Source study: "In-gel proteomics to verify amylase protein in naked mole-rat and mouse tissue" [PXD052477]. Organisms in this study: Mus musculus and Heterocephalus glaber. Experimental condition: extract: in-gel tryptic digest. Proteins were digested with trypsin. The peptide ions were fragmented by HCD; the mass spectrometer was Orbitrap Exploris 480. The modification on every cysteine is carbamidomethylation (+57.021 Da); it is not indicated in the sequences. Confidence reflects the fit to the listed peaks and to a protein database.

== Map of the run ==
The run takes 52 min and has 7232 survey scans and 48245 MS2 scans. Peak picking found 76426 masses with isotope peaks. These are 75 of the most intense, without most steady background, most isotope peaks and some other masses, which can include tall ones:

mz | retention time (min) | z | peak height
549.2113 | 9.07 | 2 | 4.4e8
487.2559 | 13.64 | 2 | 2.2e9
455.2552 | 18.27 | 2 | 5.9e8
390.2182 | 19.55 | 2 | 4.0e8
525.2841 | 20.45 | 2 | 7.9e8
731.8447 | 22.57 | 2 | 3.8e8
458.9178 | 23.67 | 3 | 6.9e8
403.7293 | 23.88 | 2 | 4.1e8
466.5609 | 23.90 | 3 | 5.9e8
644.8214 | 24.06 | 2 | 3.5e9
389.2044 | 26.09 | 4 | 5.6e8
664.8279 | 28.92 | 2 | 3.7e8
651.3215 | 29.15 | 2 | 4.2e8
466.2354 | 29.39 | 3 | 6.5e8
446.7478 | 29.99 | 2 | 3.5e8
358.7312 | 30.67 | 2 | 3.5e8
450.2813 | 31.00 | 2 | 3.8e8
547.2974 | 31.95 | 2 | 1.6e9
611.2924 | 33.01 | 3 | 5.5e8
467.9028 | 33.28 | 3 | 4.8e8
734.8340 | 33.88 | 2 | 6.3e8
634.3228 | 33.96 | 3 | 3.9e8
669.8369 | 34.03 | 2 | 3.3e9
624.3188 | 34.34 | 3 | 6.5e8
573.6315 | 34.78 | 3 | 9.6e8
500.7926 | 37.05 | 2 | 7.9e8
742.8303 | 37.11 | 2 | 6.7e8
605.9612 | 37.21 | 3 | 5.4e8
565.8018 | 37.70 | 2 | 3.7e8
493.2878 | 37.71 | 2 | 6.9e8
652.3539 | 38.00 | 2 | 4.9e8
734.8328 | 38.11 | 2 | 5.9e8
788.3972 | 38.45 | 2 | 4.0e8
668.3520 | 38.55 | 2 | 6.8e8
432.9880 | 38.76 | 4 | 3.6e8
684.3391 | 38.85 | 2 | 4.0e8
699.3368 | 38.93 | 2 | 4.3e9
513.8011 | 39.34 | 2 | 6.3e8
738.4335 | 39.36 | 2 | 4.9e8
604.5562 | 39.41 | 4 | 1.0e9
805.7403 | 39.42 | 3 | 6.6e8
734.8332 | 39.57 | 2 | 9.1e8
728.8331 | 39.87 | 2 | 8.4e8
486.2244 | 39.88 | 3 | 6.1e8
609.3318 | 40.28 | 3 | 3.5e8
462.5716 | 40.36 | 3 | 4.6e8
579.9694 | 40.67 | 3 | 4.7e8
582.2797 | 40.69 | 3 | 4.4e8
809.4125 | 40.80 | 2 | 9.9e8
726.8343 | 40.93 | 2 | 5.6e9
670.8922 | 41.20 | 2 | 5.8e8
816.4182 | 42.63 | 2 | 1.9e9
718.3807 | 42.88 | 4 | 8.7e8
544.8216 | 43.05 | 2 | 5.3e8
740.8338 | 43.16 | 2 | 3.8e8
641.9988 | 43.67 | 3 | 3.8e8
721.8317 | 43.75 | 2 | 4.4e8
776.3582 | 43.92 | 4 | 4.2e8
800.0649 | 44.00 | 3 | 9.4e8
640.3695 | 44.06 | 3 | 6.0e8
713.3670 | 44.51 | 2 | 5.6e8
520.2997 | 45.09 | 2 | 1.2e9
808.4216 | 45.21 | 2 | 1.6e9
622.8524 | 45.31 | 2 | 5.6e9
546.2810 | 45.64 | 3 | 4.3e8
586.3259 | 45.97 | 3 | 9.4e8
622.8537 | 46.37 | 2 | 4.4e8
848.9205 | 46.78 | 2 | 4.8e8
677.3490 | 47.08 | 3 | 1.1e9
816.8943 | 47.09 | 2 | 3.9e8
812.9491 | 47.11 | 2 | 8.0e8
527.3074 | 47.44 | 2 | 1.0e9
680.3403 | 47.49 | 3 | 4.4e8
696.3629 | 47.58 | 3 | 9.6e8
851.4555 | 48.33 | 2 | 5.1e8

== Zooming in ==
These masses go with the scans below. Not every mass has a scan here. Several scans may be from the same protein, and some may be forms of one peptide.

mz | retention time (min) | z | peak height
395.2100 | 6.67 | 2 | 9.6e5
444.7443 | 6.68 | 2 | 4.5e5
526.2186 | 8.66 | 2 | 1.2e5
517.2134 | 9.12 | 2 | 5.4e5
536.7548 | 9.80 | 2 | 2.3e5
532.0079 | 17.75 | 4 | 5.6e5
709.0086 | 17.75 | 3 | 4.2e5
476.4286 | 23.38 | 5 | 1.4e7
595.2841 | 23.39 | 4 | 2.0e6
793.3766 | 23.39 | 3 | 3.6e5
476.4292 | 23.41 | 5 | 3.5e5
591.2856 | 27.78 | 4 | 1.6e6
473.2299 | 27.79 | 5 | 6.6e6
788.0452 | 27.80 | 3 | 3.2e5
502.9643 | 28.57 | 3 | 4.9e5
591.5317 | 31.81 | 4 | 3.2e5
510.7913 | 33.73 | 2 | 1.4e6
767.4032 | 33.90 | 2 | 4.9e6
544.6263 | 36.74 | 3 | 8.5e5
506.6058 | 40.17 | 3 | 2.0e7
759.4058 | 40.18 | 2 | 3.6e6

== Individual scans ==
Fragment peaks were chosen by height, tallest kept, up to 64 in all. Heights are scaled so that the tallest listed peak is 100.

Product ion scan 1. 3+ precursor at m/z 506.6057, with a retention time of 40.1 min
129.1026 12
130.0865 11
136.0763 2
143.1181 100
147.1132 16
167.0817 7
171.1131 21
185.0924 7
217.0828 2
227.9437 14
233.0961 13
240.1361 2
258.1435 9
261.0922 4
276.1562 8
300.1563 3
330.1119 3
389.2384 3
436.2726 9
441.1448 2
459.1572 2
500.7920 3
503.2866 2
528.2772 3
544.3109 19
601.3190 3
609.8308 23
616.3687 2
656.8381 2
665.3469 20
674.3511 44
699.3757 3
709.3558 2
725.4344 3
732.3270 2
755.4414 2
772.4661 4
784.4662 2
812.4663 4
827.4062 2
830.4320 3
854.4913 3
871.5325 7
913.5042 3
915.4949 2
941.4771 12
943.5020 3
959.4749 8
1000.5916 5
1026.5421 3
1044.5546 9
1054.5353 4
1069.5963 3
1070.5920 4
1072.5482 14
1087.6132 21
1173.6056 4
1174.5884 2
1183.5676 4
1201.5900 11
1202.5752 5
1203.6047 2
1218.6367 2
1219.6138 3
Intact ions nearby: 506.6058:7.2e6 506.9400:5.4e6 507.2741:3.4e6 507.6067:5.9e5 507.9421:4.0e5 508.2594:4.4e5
Fragment annotation:
147.1132,y1
276.1562,y2
389.2384,y3
503.2866,y4
616.3687,y5
772.4661,y6
871.5325,y7
436.2726,y7²⁺
500.7920,y8²⁺
1087.6132,y9
544.3109,y9²⁺
609.8308,y10²⁺
674.3511,y11²⁺
171.1131,b2
300.1563,b3
129.1026,y1-H2O
130.0865,y1-NH3
258.1435,y2-H2O
755.4414,y6-NH3
1069.5963,y9-H2O
1070.5920,y9-NH3
601.3190,y10-NH3²⁺
665.3469,y11-H2O²⁺
143.1181,a2
217.0828,internal-SE
233.0961,internal-EM-CO
261.0922,internal-EM
Top candidate: GIEMSEVRLNLEK
Confidence: high
Alternative assignments: none close

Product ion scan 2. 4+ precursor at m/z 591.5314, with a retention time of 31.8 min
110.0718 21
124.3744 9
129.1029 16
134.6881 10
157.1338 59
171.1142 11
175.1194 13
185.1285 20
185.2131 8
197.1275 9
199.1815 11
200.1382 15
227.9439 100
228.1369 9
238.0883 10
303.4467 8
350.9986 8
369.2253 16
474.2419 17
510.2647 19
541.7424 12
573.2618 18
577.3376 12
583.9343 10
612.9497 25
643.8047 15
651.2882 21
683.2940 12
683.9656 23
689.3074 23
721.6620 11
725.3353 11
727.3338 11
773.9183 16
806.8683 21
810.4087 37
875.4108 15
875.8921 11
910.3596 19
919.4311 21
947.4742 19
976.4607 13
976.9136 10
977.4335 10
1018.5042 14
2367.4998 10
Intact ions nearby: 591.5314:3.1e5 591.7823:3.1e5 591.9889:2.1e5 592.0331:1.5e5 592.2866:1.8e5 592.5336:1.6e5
Fragment annotation:
175.1194,y1
510.2647,y4
810.4087,y7
947.4742,y8
474.2419,y8²⁺
1018.5042,y9
643.8047,y11²⁺
725.3353,y12²⁺
806.8683,y13²⁺
875.4108,y14²⁺
583.9343,y14³⁺
612.9497,y15³⁺
689.3074,y17³⁺
185.1285,b2
157.1338,a2
110.0718,immonium H
Top candidate: ALLN[+0.9840]NSHYYHMAHGKDFTSR
Confidence: low
Alternative assignments: ALLNN[+0.9840]SHYYHMAHGKDFTSR - low

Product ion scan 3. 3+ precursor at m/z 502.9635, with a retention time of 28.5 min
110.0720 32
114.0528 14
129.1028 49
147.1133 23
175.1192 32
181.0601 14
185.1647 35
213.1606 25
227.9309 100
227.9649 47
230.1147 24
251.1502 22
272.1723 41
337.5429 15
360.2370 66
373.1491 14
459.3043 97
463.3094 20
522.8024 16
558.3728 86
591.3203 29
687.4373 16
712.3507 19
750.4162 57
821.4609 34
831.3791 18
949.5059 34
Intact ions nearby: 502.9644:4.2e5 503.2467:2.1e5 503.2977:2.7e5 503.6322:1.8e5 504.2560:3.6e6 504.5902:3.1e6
Fragment annotation:
175.1192,y1
360.2370,y3
459.3043,y4
558.3728,y5
522.8024,y10²⁺
591.3203,y11²⁺
213.1606,b2
463.3094,b4
750.4162,b7
821.4609,b8
949.5059,b9
185.1647,a2
251.1502,internal-LH
110.0720,immonium H
Top candidate: VLLHTDAAQVVGKR
Confidence: high
Alternative assignments: none close

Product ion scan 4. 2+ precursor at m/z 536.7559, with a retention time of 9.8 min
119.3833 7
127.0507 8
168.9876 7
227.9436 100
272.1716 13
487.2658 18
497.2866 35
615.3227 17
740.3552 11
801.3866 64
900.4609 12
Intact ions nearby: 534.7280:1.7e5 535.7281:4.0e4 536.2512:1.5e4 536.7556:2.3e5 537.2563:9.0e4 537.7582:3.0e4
Fragment annotation:
272.1716,y2
487.2658,y4
615.3227,y5
801.3866,y7
900.4609,y8
Top candidate: GDVGEQQSPR
Confidence: high
Alternative assignments: none close

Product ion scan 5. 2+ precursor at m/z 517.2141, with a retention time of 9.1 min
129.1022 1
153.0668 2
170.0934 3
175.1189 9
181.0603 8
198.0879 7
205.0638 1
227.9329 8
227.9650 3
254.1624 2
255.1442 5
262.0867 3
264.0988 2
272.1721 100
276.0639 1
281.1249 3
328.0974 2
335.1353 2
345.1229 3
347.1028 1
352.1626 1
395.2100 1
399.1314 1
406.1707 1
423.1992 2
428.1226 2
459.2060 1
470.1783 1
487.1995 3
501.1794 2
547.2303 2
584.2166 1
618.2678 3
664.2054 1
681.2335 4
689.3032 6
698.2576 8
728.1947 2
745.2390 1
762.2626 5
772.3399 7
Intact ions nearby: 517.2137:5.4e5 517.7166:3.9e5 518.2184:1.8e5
Fragment annotation:
175.1189,y1
272.1721,y2
547.2303,y4
618.2678,y5
689.3032,y6
198.0879,b2
345.1229,b3
487.1995,b5
762.2626,b7
254.1624,y2-H2O
255.1442,y2-NH3
772.3399,y7-CH4SO
181.0603,b2-NH3
281.1249,b3-CH4SO
328.0974,b3-NH3
352.1626,b4-CH4SO
399.1314,b4-NH3
423.1992,b5-CH4SO
698.2576,b7-CH4SO
170.0934,a2
459.2060,a5
276.0639,internal-CD
347.1028,internal-ACD
Top candidate: NT[-18.0106]M[+15.9949]AACDPR
Confidence: fairly high
Alternative assignments: none close

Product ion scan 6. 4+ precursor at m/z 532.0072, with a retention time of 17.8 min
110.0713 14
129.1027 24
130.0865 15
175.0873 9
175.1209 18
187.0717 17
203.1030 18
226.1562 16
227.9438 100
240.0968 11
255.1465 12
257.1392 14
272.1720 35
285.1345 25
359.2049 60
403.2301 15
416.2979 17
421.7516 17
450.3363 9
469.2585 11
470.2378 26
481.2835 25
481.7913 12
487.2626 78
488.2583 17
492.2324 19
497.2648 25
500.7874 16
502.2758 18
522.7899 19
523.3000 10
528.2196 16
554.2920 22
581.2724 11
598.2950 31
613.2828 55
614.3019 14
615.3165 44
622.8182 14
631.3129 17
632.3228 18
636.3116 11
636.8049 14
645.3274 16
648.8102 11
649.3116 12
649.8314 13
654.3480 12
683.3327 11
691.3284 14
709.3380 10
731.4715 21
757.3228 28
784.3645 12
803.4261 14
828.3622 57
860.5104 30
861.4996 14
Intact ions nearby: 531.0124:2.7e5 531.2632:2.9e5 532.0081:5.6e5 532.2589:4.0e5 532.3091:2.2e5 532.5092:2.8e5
Against scan 4, this peptide measures about 1052.50 Da heavier. Shared peaks include scan 4's y2, y4 and y5.
Fragment annotation:
175.1209,y1
272.1720,y2
359.2049,y3
487.2626,y4
615.3165,y5
614.3019,y17³⁺
285.1345,b2
528.2196,b4
757.3228,b6
828.3622,b7
613.2828,b11²⁺
691.3284,b13²⁺
255.1465,y2-NH3
470.2378,y4-NH3
598.2950,y5-NH3
784.3645,y7-NH3
257.1392,a2
187.0717,internal-GE
226.1562,internal-PK
554.2920,internal-PKGDVG
110.0713,immonium H
Top candidate: HFQDTQAPKGDVGEQQSPR
Confidence: high
Alternative assignments: none close

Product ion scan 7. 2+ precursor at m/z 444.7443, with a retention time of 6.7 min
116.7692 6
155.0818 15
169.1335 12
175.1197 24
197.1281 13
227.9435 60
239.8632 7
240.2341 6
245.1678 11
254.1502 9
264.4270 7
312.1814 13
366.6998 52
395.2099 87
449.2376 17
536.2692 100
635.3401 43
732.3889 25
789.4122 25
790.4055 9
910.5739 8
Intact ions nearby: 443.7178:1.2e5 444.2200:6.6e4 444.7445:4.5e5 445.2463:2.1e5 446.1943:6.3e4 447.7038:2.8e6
Fragment annotation:
175.1197,y1
312.1814,y2
449.2376,y3
536.2692,y4
635.3401,y5
732.3889,y6
366.6998,y6²⁺
789.4122,y7
395.2099,y7²⁺
254.1502,b3
155.0818,internal-GP
169.1335,internal-PV-CO
197.1281,internal-PV
Top candidate: VGPVSHHR
Confidence: high
Alternative assignments: none close

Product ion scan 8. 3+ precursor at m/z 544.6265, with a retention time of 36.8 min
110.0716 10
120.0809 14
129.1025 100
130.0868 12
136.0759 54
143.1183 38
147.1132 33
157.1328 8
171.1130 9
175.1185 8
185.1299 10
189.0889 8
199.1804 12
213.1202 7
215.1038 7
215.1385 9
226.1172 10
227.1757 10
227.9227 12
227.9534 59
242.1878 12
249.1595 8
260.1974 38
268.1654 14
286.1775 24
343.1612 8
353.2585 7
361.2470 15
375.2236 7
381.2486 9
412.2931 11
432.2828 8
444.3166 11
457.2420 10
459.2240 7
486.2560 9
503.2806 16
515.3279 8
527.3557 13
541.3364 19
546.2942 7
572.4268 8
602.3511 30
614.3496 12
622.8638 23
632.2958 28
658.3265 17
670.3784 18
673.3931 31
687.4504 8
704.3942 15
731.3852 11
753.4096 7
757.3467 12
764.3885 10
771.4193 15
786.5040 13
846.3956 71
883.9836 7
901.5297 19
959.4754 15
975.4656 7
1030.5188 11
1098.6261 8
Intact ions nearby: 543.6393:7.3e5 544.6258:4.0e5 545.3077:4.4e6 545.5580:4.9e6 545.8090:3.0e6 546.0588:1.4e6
Fragment annotation:
147.1132,y1
260.1974,y2
375.2236,y3
503.2806,y4
602.3511,y5
673.3931,y6
189.0889,b2
632.2958,b6
846.3956,b8
959.4754,b9
1030.5188,b10
129.1025,y1-H2O
130.0868,y1-NH3
242.1878,y2-H2O
486.2560,y4-NH3
343.1612,internal-VQD
Top candidate: STTRADVDLAVQDLK
Confidence: high
Alternative assignments: none close

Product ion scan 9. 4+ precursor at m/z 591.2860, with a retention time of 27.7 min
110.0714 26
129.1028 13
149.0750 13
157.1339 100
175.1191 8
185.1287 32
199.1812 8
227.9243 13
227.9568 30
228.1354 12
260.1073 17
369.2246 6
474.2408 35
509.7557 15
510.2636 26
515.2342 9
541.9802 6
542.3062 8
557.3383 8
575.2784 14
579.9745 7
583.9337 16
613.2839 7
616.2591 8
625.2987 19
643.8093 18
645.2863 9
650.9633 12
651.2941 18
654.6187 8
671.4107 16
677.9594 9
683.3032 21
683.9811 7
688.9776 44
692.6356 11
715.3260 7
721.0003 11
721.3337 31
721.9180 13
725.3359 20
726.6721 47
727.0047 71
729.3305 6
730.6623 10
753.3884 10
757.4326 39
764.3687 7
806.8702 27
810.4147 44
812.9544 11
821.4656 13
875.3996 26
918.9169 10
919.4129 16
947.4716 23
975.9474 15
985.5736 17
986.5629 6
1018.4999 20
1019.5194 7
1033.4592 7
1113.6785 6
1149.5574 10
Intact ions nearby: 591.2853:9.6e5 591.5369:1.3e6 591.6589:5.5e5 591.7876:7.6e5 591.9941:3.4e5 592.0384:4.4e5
Fragment annotation:
175.1191,y1
510.2636,y4
625.2987,y5
753.3884,y6
810.4147,y7
947.4716,y8
474.2408,y8²⁺
1018.4999,y9
509.7557,y9²⁺
1149.5574,y10
575.2784,y10²⁺
643.8093,y11²⁺
725.3359,y12²⁺
806.8702,y13²⁺
875.3996,y14²⁺
583.9337,y14³⁺
918.9169,y15²⁺
975.9474,y16²⁺
650.9633,y16³⁺
688.9776,y17³⁺
726.6721,y18³⁺
764.3687,y19³⁺
185.1287,b2
157.1339,a2
228.1354,internal-LN
110.0714,immonium H
651.2941,y16³⁺ isotope
727.0047,y18³⁺ isotope
919.4129,y15²⁺ isotope
Top candidate: ALLNNSHYYHMAHGKDFTSR
Confidence: high
Alternative assignments: none close

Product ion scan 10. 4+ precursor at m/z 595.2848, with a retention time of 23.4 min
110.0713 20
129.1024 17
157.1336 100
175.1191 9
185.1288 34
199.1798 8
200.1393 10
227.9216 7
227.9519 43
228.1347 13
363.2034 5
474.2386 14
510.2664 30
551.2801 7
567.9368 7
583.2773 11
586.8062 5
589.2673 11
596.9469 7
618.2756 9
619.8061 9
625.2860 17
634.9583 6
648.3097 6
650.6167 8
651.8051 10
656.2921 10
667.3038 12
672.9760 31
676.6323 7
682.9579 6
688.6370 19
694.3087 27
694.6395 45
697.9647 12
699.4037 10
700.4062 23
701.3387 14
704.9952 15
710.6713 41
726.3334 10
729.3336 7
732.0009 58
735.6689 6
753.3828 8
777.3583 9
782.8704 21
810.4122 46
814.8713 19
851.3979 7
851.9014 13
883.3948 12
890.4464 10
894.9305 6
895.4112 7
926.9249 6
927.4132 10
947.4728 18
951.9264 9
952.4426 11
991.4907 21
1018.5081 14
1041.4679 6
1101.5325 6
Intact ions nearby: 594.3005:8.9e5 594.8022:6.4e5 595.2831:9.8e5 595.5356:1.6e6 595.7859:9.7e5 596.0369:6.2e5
Compared with scan 9, the neutral mass is about 16.00 Da heavier. The peaks in common include scan 9's y1, y4, y5, y6, y7, y8, y8²⁺ and y9. Shifted by that mass, divided by the ion's charge: scan 9's y10²⁺ to 583.2773, y11²⁺ to 651.8051, y13²⁺ to 814.8713, y14²⁺ to 883.3948, y14³⁺ to 589.2673.
Fragment annotation:
175.1191,y1
363.2034,y3
510.2664,y4
625.2860,y5
753.3828,y6
810.4122,y7
947.4728,y8
474.2386,y8²⁺
1018.5081,y9
583.2773,y10²⁺
651.8051,y11²⁺
814.8713,y13²⁺
883.3948,y14²⁺
589.2673,y14³⁺
926.9249,y15²⁺
618.2756,y15³⁺
656.2921,y16³⁺
694.3087,y17³⁺
732.0009,y18³⁺
185.1288,b2
551.2801,y10-CH4SO²⁺
619.8061,y11-CH4SO²⁺
782.8704,y13-CH4SO²⁺
851.3979,y14-CH4SO²⁺
157.1336,a2
200.1393,internal-LN-CO
228.1347,internal-LN
110.0713,immonium H
694.6395,y17³⁺ isotope
851.9014,y14-CH4SO²⁺ isotope
Top candidate: ALLNNSHYYHM[+15.9949]AHGKDFTSR
Confidence: high
Alternative assignments: none close

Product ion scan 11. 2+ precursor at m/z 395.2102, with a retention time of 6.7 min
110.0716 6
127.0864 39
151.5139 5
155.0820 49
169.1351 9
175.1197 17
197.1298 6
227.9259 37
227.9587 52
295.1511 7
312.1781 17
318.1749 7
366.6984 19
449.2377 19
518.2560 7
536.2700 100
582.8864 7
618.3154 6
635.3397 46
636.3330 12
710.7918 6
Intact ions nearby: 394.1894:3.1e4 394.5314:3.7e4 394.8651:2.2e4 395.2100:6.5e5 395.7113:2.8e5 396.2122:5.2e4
Compared with scan 7, the neutral mass is about 99.07 Da lighter. The two peak together, so the shorter may have broken off the longer in the ion source. Shared peaks include scan 7's y1, y2, y3, y4, y5 and y6²⁺. Shifted by that mass: that scan's b3 to 155.0820 (b2 here).
Fragment annotation:
175.1197,y1
312.1781,y2
449.2377,y3
536.2700,y4
635.3397,y5
318.1749,y5²⁺
366.6984,y6²⁺
155.0820,b2
295.1511,y2-NH3
518.2560,y4-H2O
618.3154,y5-NH3
127.0864,a2
169.1351,internal-PV-CO
197.1298,internal-PV
110.0716,immonium H
Top candidate: GPVSHHR
Confidence: high
Alternative assignments: none close

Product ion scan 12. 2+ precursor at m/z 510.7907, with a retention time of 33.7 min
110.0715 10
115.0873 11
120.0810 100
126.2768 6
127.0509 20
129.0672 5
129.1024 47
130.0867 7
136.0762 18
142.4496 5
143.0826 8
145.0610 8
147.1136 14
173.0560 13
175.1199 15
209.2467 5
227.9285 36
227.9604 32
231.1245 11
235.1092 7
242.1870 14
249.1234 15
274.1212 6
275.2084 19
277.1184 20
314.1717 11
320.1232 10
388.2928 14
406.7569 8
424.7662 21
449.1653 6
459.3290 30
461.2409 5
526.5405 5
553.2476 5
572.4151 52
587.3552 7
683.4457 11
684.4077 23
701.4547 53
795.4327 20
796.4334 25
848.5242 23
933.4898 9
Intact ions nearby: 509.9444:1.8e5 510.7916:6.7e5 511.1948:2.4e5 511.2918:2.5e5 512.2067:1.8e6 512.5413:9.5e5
Fragment annotation:
147.1136,y1
275.2084,y2
388.2928,y3
459.3290,y4
572.4151,y5
701.4547,y6
848.5242,y7
424.7662,y7²⁺
173.0560,b2
320.1232,b3
449.1653,b4
129.1024,y1-H2O
130.0867,y1-NH3
683.4457,y6-H2O
145.0610,a2
242.1870,internal-LK
249.1234,internal-FE-CO
277.1184,internal-FE
314.1717,internal-ELA
461.2409,internal-FELA
120.0810,immonium F
Top candidate: GDFELALKK
Confidence: high
Alternative assignments: none close

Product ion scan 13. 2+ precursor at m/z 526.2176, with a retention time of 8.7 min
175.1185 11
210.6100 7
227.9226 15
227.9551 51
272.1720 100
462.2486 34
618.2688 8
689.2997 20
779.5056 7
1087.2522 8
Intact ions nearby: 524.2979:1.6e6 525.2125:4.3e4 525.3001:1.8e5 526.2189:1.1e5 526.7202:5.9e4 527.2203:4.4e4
Compared with scan 5, the neutral mass is about 18.01 Da heavier. Shared peaks include scan 5's y1, y2, y5 and y6.
Fragment annotation:
175.1185,y1
272.1720,y2
618.2688,y5
689.2997,y6
Top candidate: NTM[+15.9949]AACDPR
Confidence: high
Alternative assignments: none close

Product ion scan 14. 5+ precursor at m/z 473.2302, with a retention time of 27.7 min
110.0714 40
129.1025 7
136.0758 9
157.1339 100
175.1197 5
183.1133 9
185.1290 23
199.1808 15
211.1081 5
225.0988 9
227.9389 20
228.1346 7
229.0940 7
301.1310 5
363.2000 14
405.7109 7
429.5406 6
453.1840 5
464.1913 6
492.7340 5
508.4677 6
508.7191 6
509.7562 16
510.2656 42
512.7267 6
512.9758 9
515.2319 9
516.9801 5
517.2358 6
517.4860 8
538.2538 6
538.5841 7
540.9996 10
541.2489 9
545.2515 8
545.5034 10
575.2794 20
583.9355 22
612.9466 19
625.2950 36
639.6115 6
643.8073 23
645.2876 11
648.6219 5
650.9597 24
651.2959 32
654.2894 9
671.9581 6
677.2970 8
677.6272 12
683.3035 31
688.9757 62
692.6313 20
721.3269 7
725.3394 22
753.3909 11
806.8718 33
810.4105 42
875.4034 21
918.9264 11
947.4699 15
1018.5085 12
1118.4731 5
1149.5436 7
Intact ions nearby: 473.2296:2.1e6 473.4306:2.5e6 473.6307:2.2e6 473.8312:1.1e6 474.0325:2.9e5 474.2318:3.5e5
Same neutral mass as scan 9, in a different charge state and at about the same time. Recurring here: scan 9's y10²⁺, y11²⁺, y12²⁺, y13²⁺, y14²⁺, y14³⁺, y16³⁺ and y17³⁺.
Fragment annotation:
175.1197,y1
363.2000,y3
510.2656,y4
625.2950,y5
753.3909,y6
810.4105,y7
405.7109,y7²⁺
947.4699,y8
1018.5085,y9
509.7562,y9²⁺
1149.5436,y10
575.2794,y10²⁺
643.8073,y11²⁺
429.5406,y11³⁺
725.3394,y12²⁺
806.8718,y13²⁺
538.2538,y13³⁺
875.4034,y14²⁺
583.9355,y14³⁺
612.9466,y15³⁺
650.9597,y16³⁺
688.9757,y17³⁺
185.1290,b2
157.1339,a2
225.0988,internal-SH
228.1346,internal-LN
229.0940,internal-NN
301.1310,internal-HY
453.1840,internal-NNSH
464.1913,internal-HYY
110.0714,immonium H
136.0758,immonium Y
538.5841,y13³⁺ isotope
651.2959,y16³⁺ isotope
Top candidate: ALLNNSHYYHMAHGKDFTSR
Confidence: high
Alternative assignments: none close

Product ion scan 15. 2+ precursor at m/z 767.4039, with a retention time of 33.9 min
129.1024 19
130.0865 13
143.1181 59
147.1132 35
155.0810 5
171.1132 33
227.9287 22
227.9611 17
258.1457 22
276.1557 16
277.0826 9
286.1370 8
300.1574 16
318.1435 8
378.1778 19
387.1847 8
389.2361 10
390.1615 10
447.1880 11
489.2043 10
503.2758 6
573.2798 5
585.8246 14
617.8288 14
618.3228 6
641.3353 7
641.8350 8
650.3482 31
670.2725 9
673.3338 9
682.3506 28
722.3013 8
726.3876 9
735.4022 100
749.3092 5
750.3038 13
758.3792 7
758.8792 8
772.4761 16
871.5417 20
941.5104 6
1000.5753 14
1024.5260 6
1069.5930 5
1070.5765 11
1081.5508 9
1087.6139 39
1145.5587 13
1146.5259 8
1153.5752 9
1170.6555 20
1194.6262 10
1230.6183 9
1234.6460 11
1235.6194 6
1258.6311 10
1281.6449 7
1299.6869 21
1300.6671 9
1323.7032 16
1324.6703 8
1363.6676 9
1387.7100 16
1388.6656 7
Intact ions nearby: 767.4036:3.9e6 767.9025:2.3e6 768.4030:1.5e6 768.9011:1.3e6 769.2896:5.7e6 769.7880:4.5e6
Relative to scan 1, the neutral mass is about 16.00 Da heavier. Shared peaks include scan 1's b3, y1, y2, y3, y4, y6, y7 and y9. Moved by the same mass, divided by the ion's charge: scan 1's y10²⁺ to 617.8288, y11²⁺ to 682.3506.
Fragment annotation:
147.1132,y1
276.1557,y2
389.2361,y3
503.2758,y4
772.4761,y6
871.5417,y7
1000.5753,y8
1087.6139,y9
1234.6460,y10
617.8288,y10²⁺
1363.6676,y11
682.3506,y11²⁺
171.1132,b2
300.1574,b3
447.1880,b4
1145.5587,b10
573.2798,b10²⁺
1258.6311,b11
1387.7100,b12
129.1024,y1-H2O
130.0865,y1-NH3
258.1457,y2-H2O
1069.5930,y9-H2O
1070.5765,y9-NH3
1170.6555,y10-CH4SO
585.8246,y10-CH4SO²⁺
1299.6869,y11-CH4SO
650.3482,y11-CH4SO²⁺
673.3338,y11-H2O²⁺
143.1181,a2
735.4022,precursor-CH4SO²⁺
758.8792,precursor-NH3²⁺
Top candidate: GIEM[+15.9949]SEVRLNLEK
Confidence: high
Alternative assignments: none close

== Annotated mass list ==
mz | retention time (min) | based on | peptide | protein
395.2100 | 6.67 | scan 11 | GPVSHHR | Ddost
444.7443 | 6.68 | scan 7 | VGPVSHHR | Ddost
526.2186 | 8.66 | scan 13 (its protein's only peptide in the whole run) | NTM[+15.9949]AACDPR | Tubb1 (rests on one peptide)
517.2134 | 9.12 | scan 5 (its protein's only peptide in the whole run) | NT[-18.0106]M[+15.9949]AACDPR | Tubb1 (rests on one peptide)
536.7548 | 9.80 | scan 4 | GDVGEQQSPR | Selenocysteine lyase (G5BHH1)
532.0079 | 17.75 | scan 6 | HFQDTQAPKGDVGEQQSPR | Selenocysteine lyase (G5BHH1)
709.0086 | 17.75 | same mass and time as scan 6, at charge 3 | HFQDTQAPKGDVGEQQSPR | Selenocysteine lyase (G5BHH1)
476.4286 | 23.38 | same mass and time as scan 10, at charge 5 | ALLNNSHYYHM[+15.9949]AHGKDFTSR | DLD
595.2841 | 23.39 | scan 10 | ALLNNSHYYHM[+15.9949]AHGKDFTSR | DLD
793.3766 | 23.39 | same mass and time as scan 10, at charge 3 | ALLNNSHYYHM[+15.9949]AHGKDFTSR | DLD
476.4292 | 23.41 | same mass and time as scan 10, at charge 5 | ALLNNSHYYHM[+15.9949]AHGKDFTSR | DLD
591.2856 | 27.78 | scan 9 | ALLNNSHYYHMAHGKDFTSR | DLD
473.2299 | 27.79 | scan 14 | ALLNNSHYYHMAHGKDFTSR | DLD
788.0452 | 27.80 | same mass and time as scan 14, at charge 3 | ALLNNSHYYHMAHGKDFTSR | DLD
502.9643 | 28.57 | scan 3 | VLLHTDAAQVVGKR | Selenocysteine lyase (G5BHH1)
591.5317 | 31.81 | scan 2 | ALLN[+0.9840]NSHYYHMAHGKDFTSR (uncertain) | DLD
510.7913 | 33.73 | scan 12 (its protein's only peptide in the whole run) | GDFELALKK | KATNAL1 (rests on one peptide)
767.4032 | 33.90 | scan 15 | GIEM[+15.9949]SEVRLNLEK | DLD
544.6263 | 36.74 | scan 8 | STTRADVDLAVQDLK | Selenocysteine lyase (G5BHH1)
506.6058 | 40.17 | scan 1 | GIEMSEVRLNLEK | DLD
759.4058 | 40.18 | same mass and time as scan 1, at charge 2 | GIEMSEVRLNLEK | DLD

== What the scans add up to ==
- Scans 1, 2, 9, 10, 14 and 15: 2 peptides of Dihydrolipoyl dehydrogenase (DLD, G5C2C6, Heterocephalus glaber). These scans cover residues 90-122 of its 509 residues.
- Scans 3, 4, 6 and 8: 4 peptides of Selenocysteine lyase (GW7_08774, G5BHH1, Heterocephalus glaber). These scans cover residues 173-191, 288-301 and 600-614 of its 624 residues.
- Scans 7 and 11: 2 peptides of Dolichyl-diphosphooligosaccharide--protein glycosyltransferase 48 kDa subunit (Ddost, O54734, Mus musculus). These scans cover residues 293-300 of its 441 residues.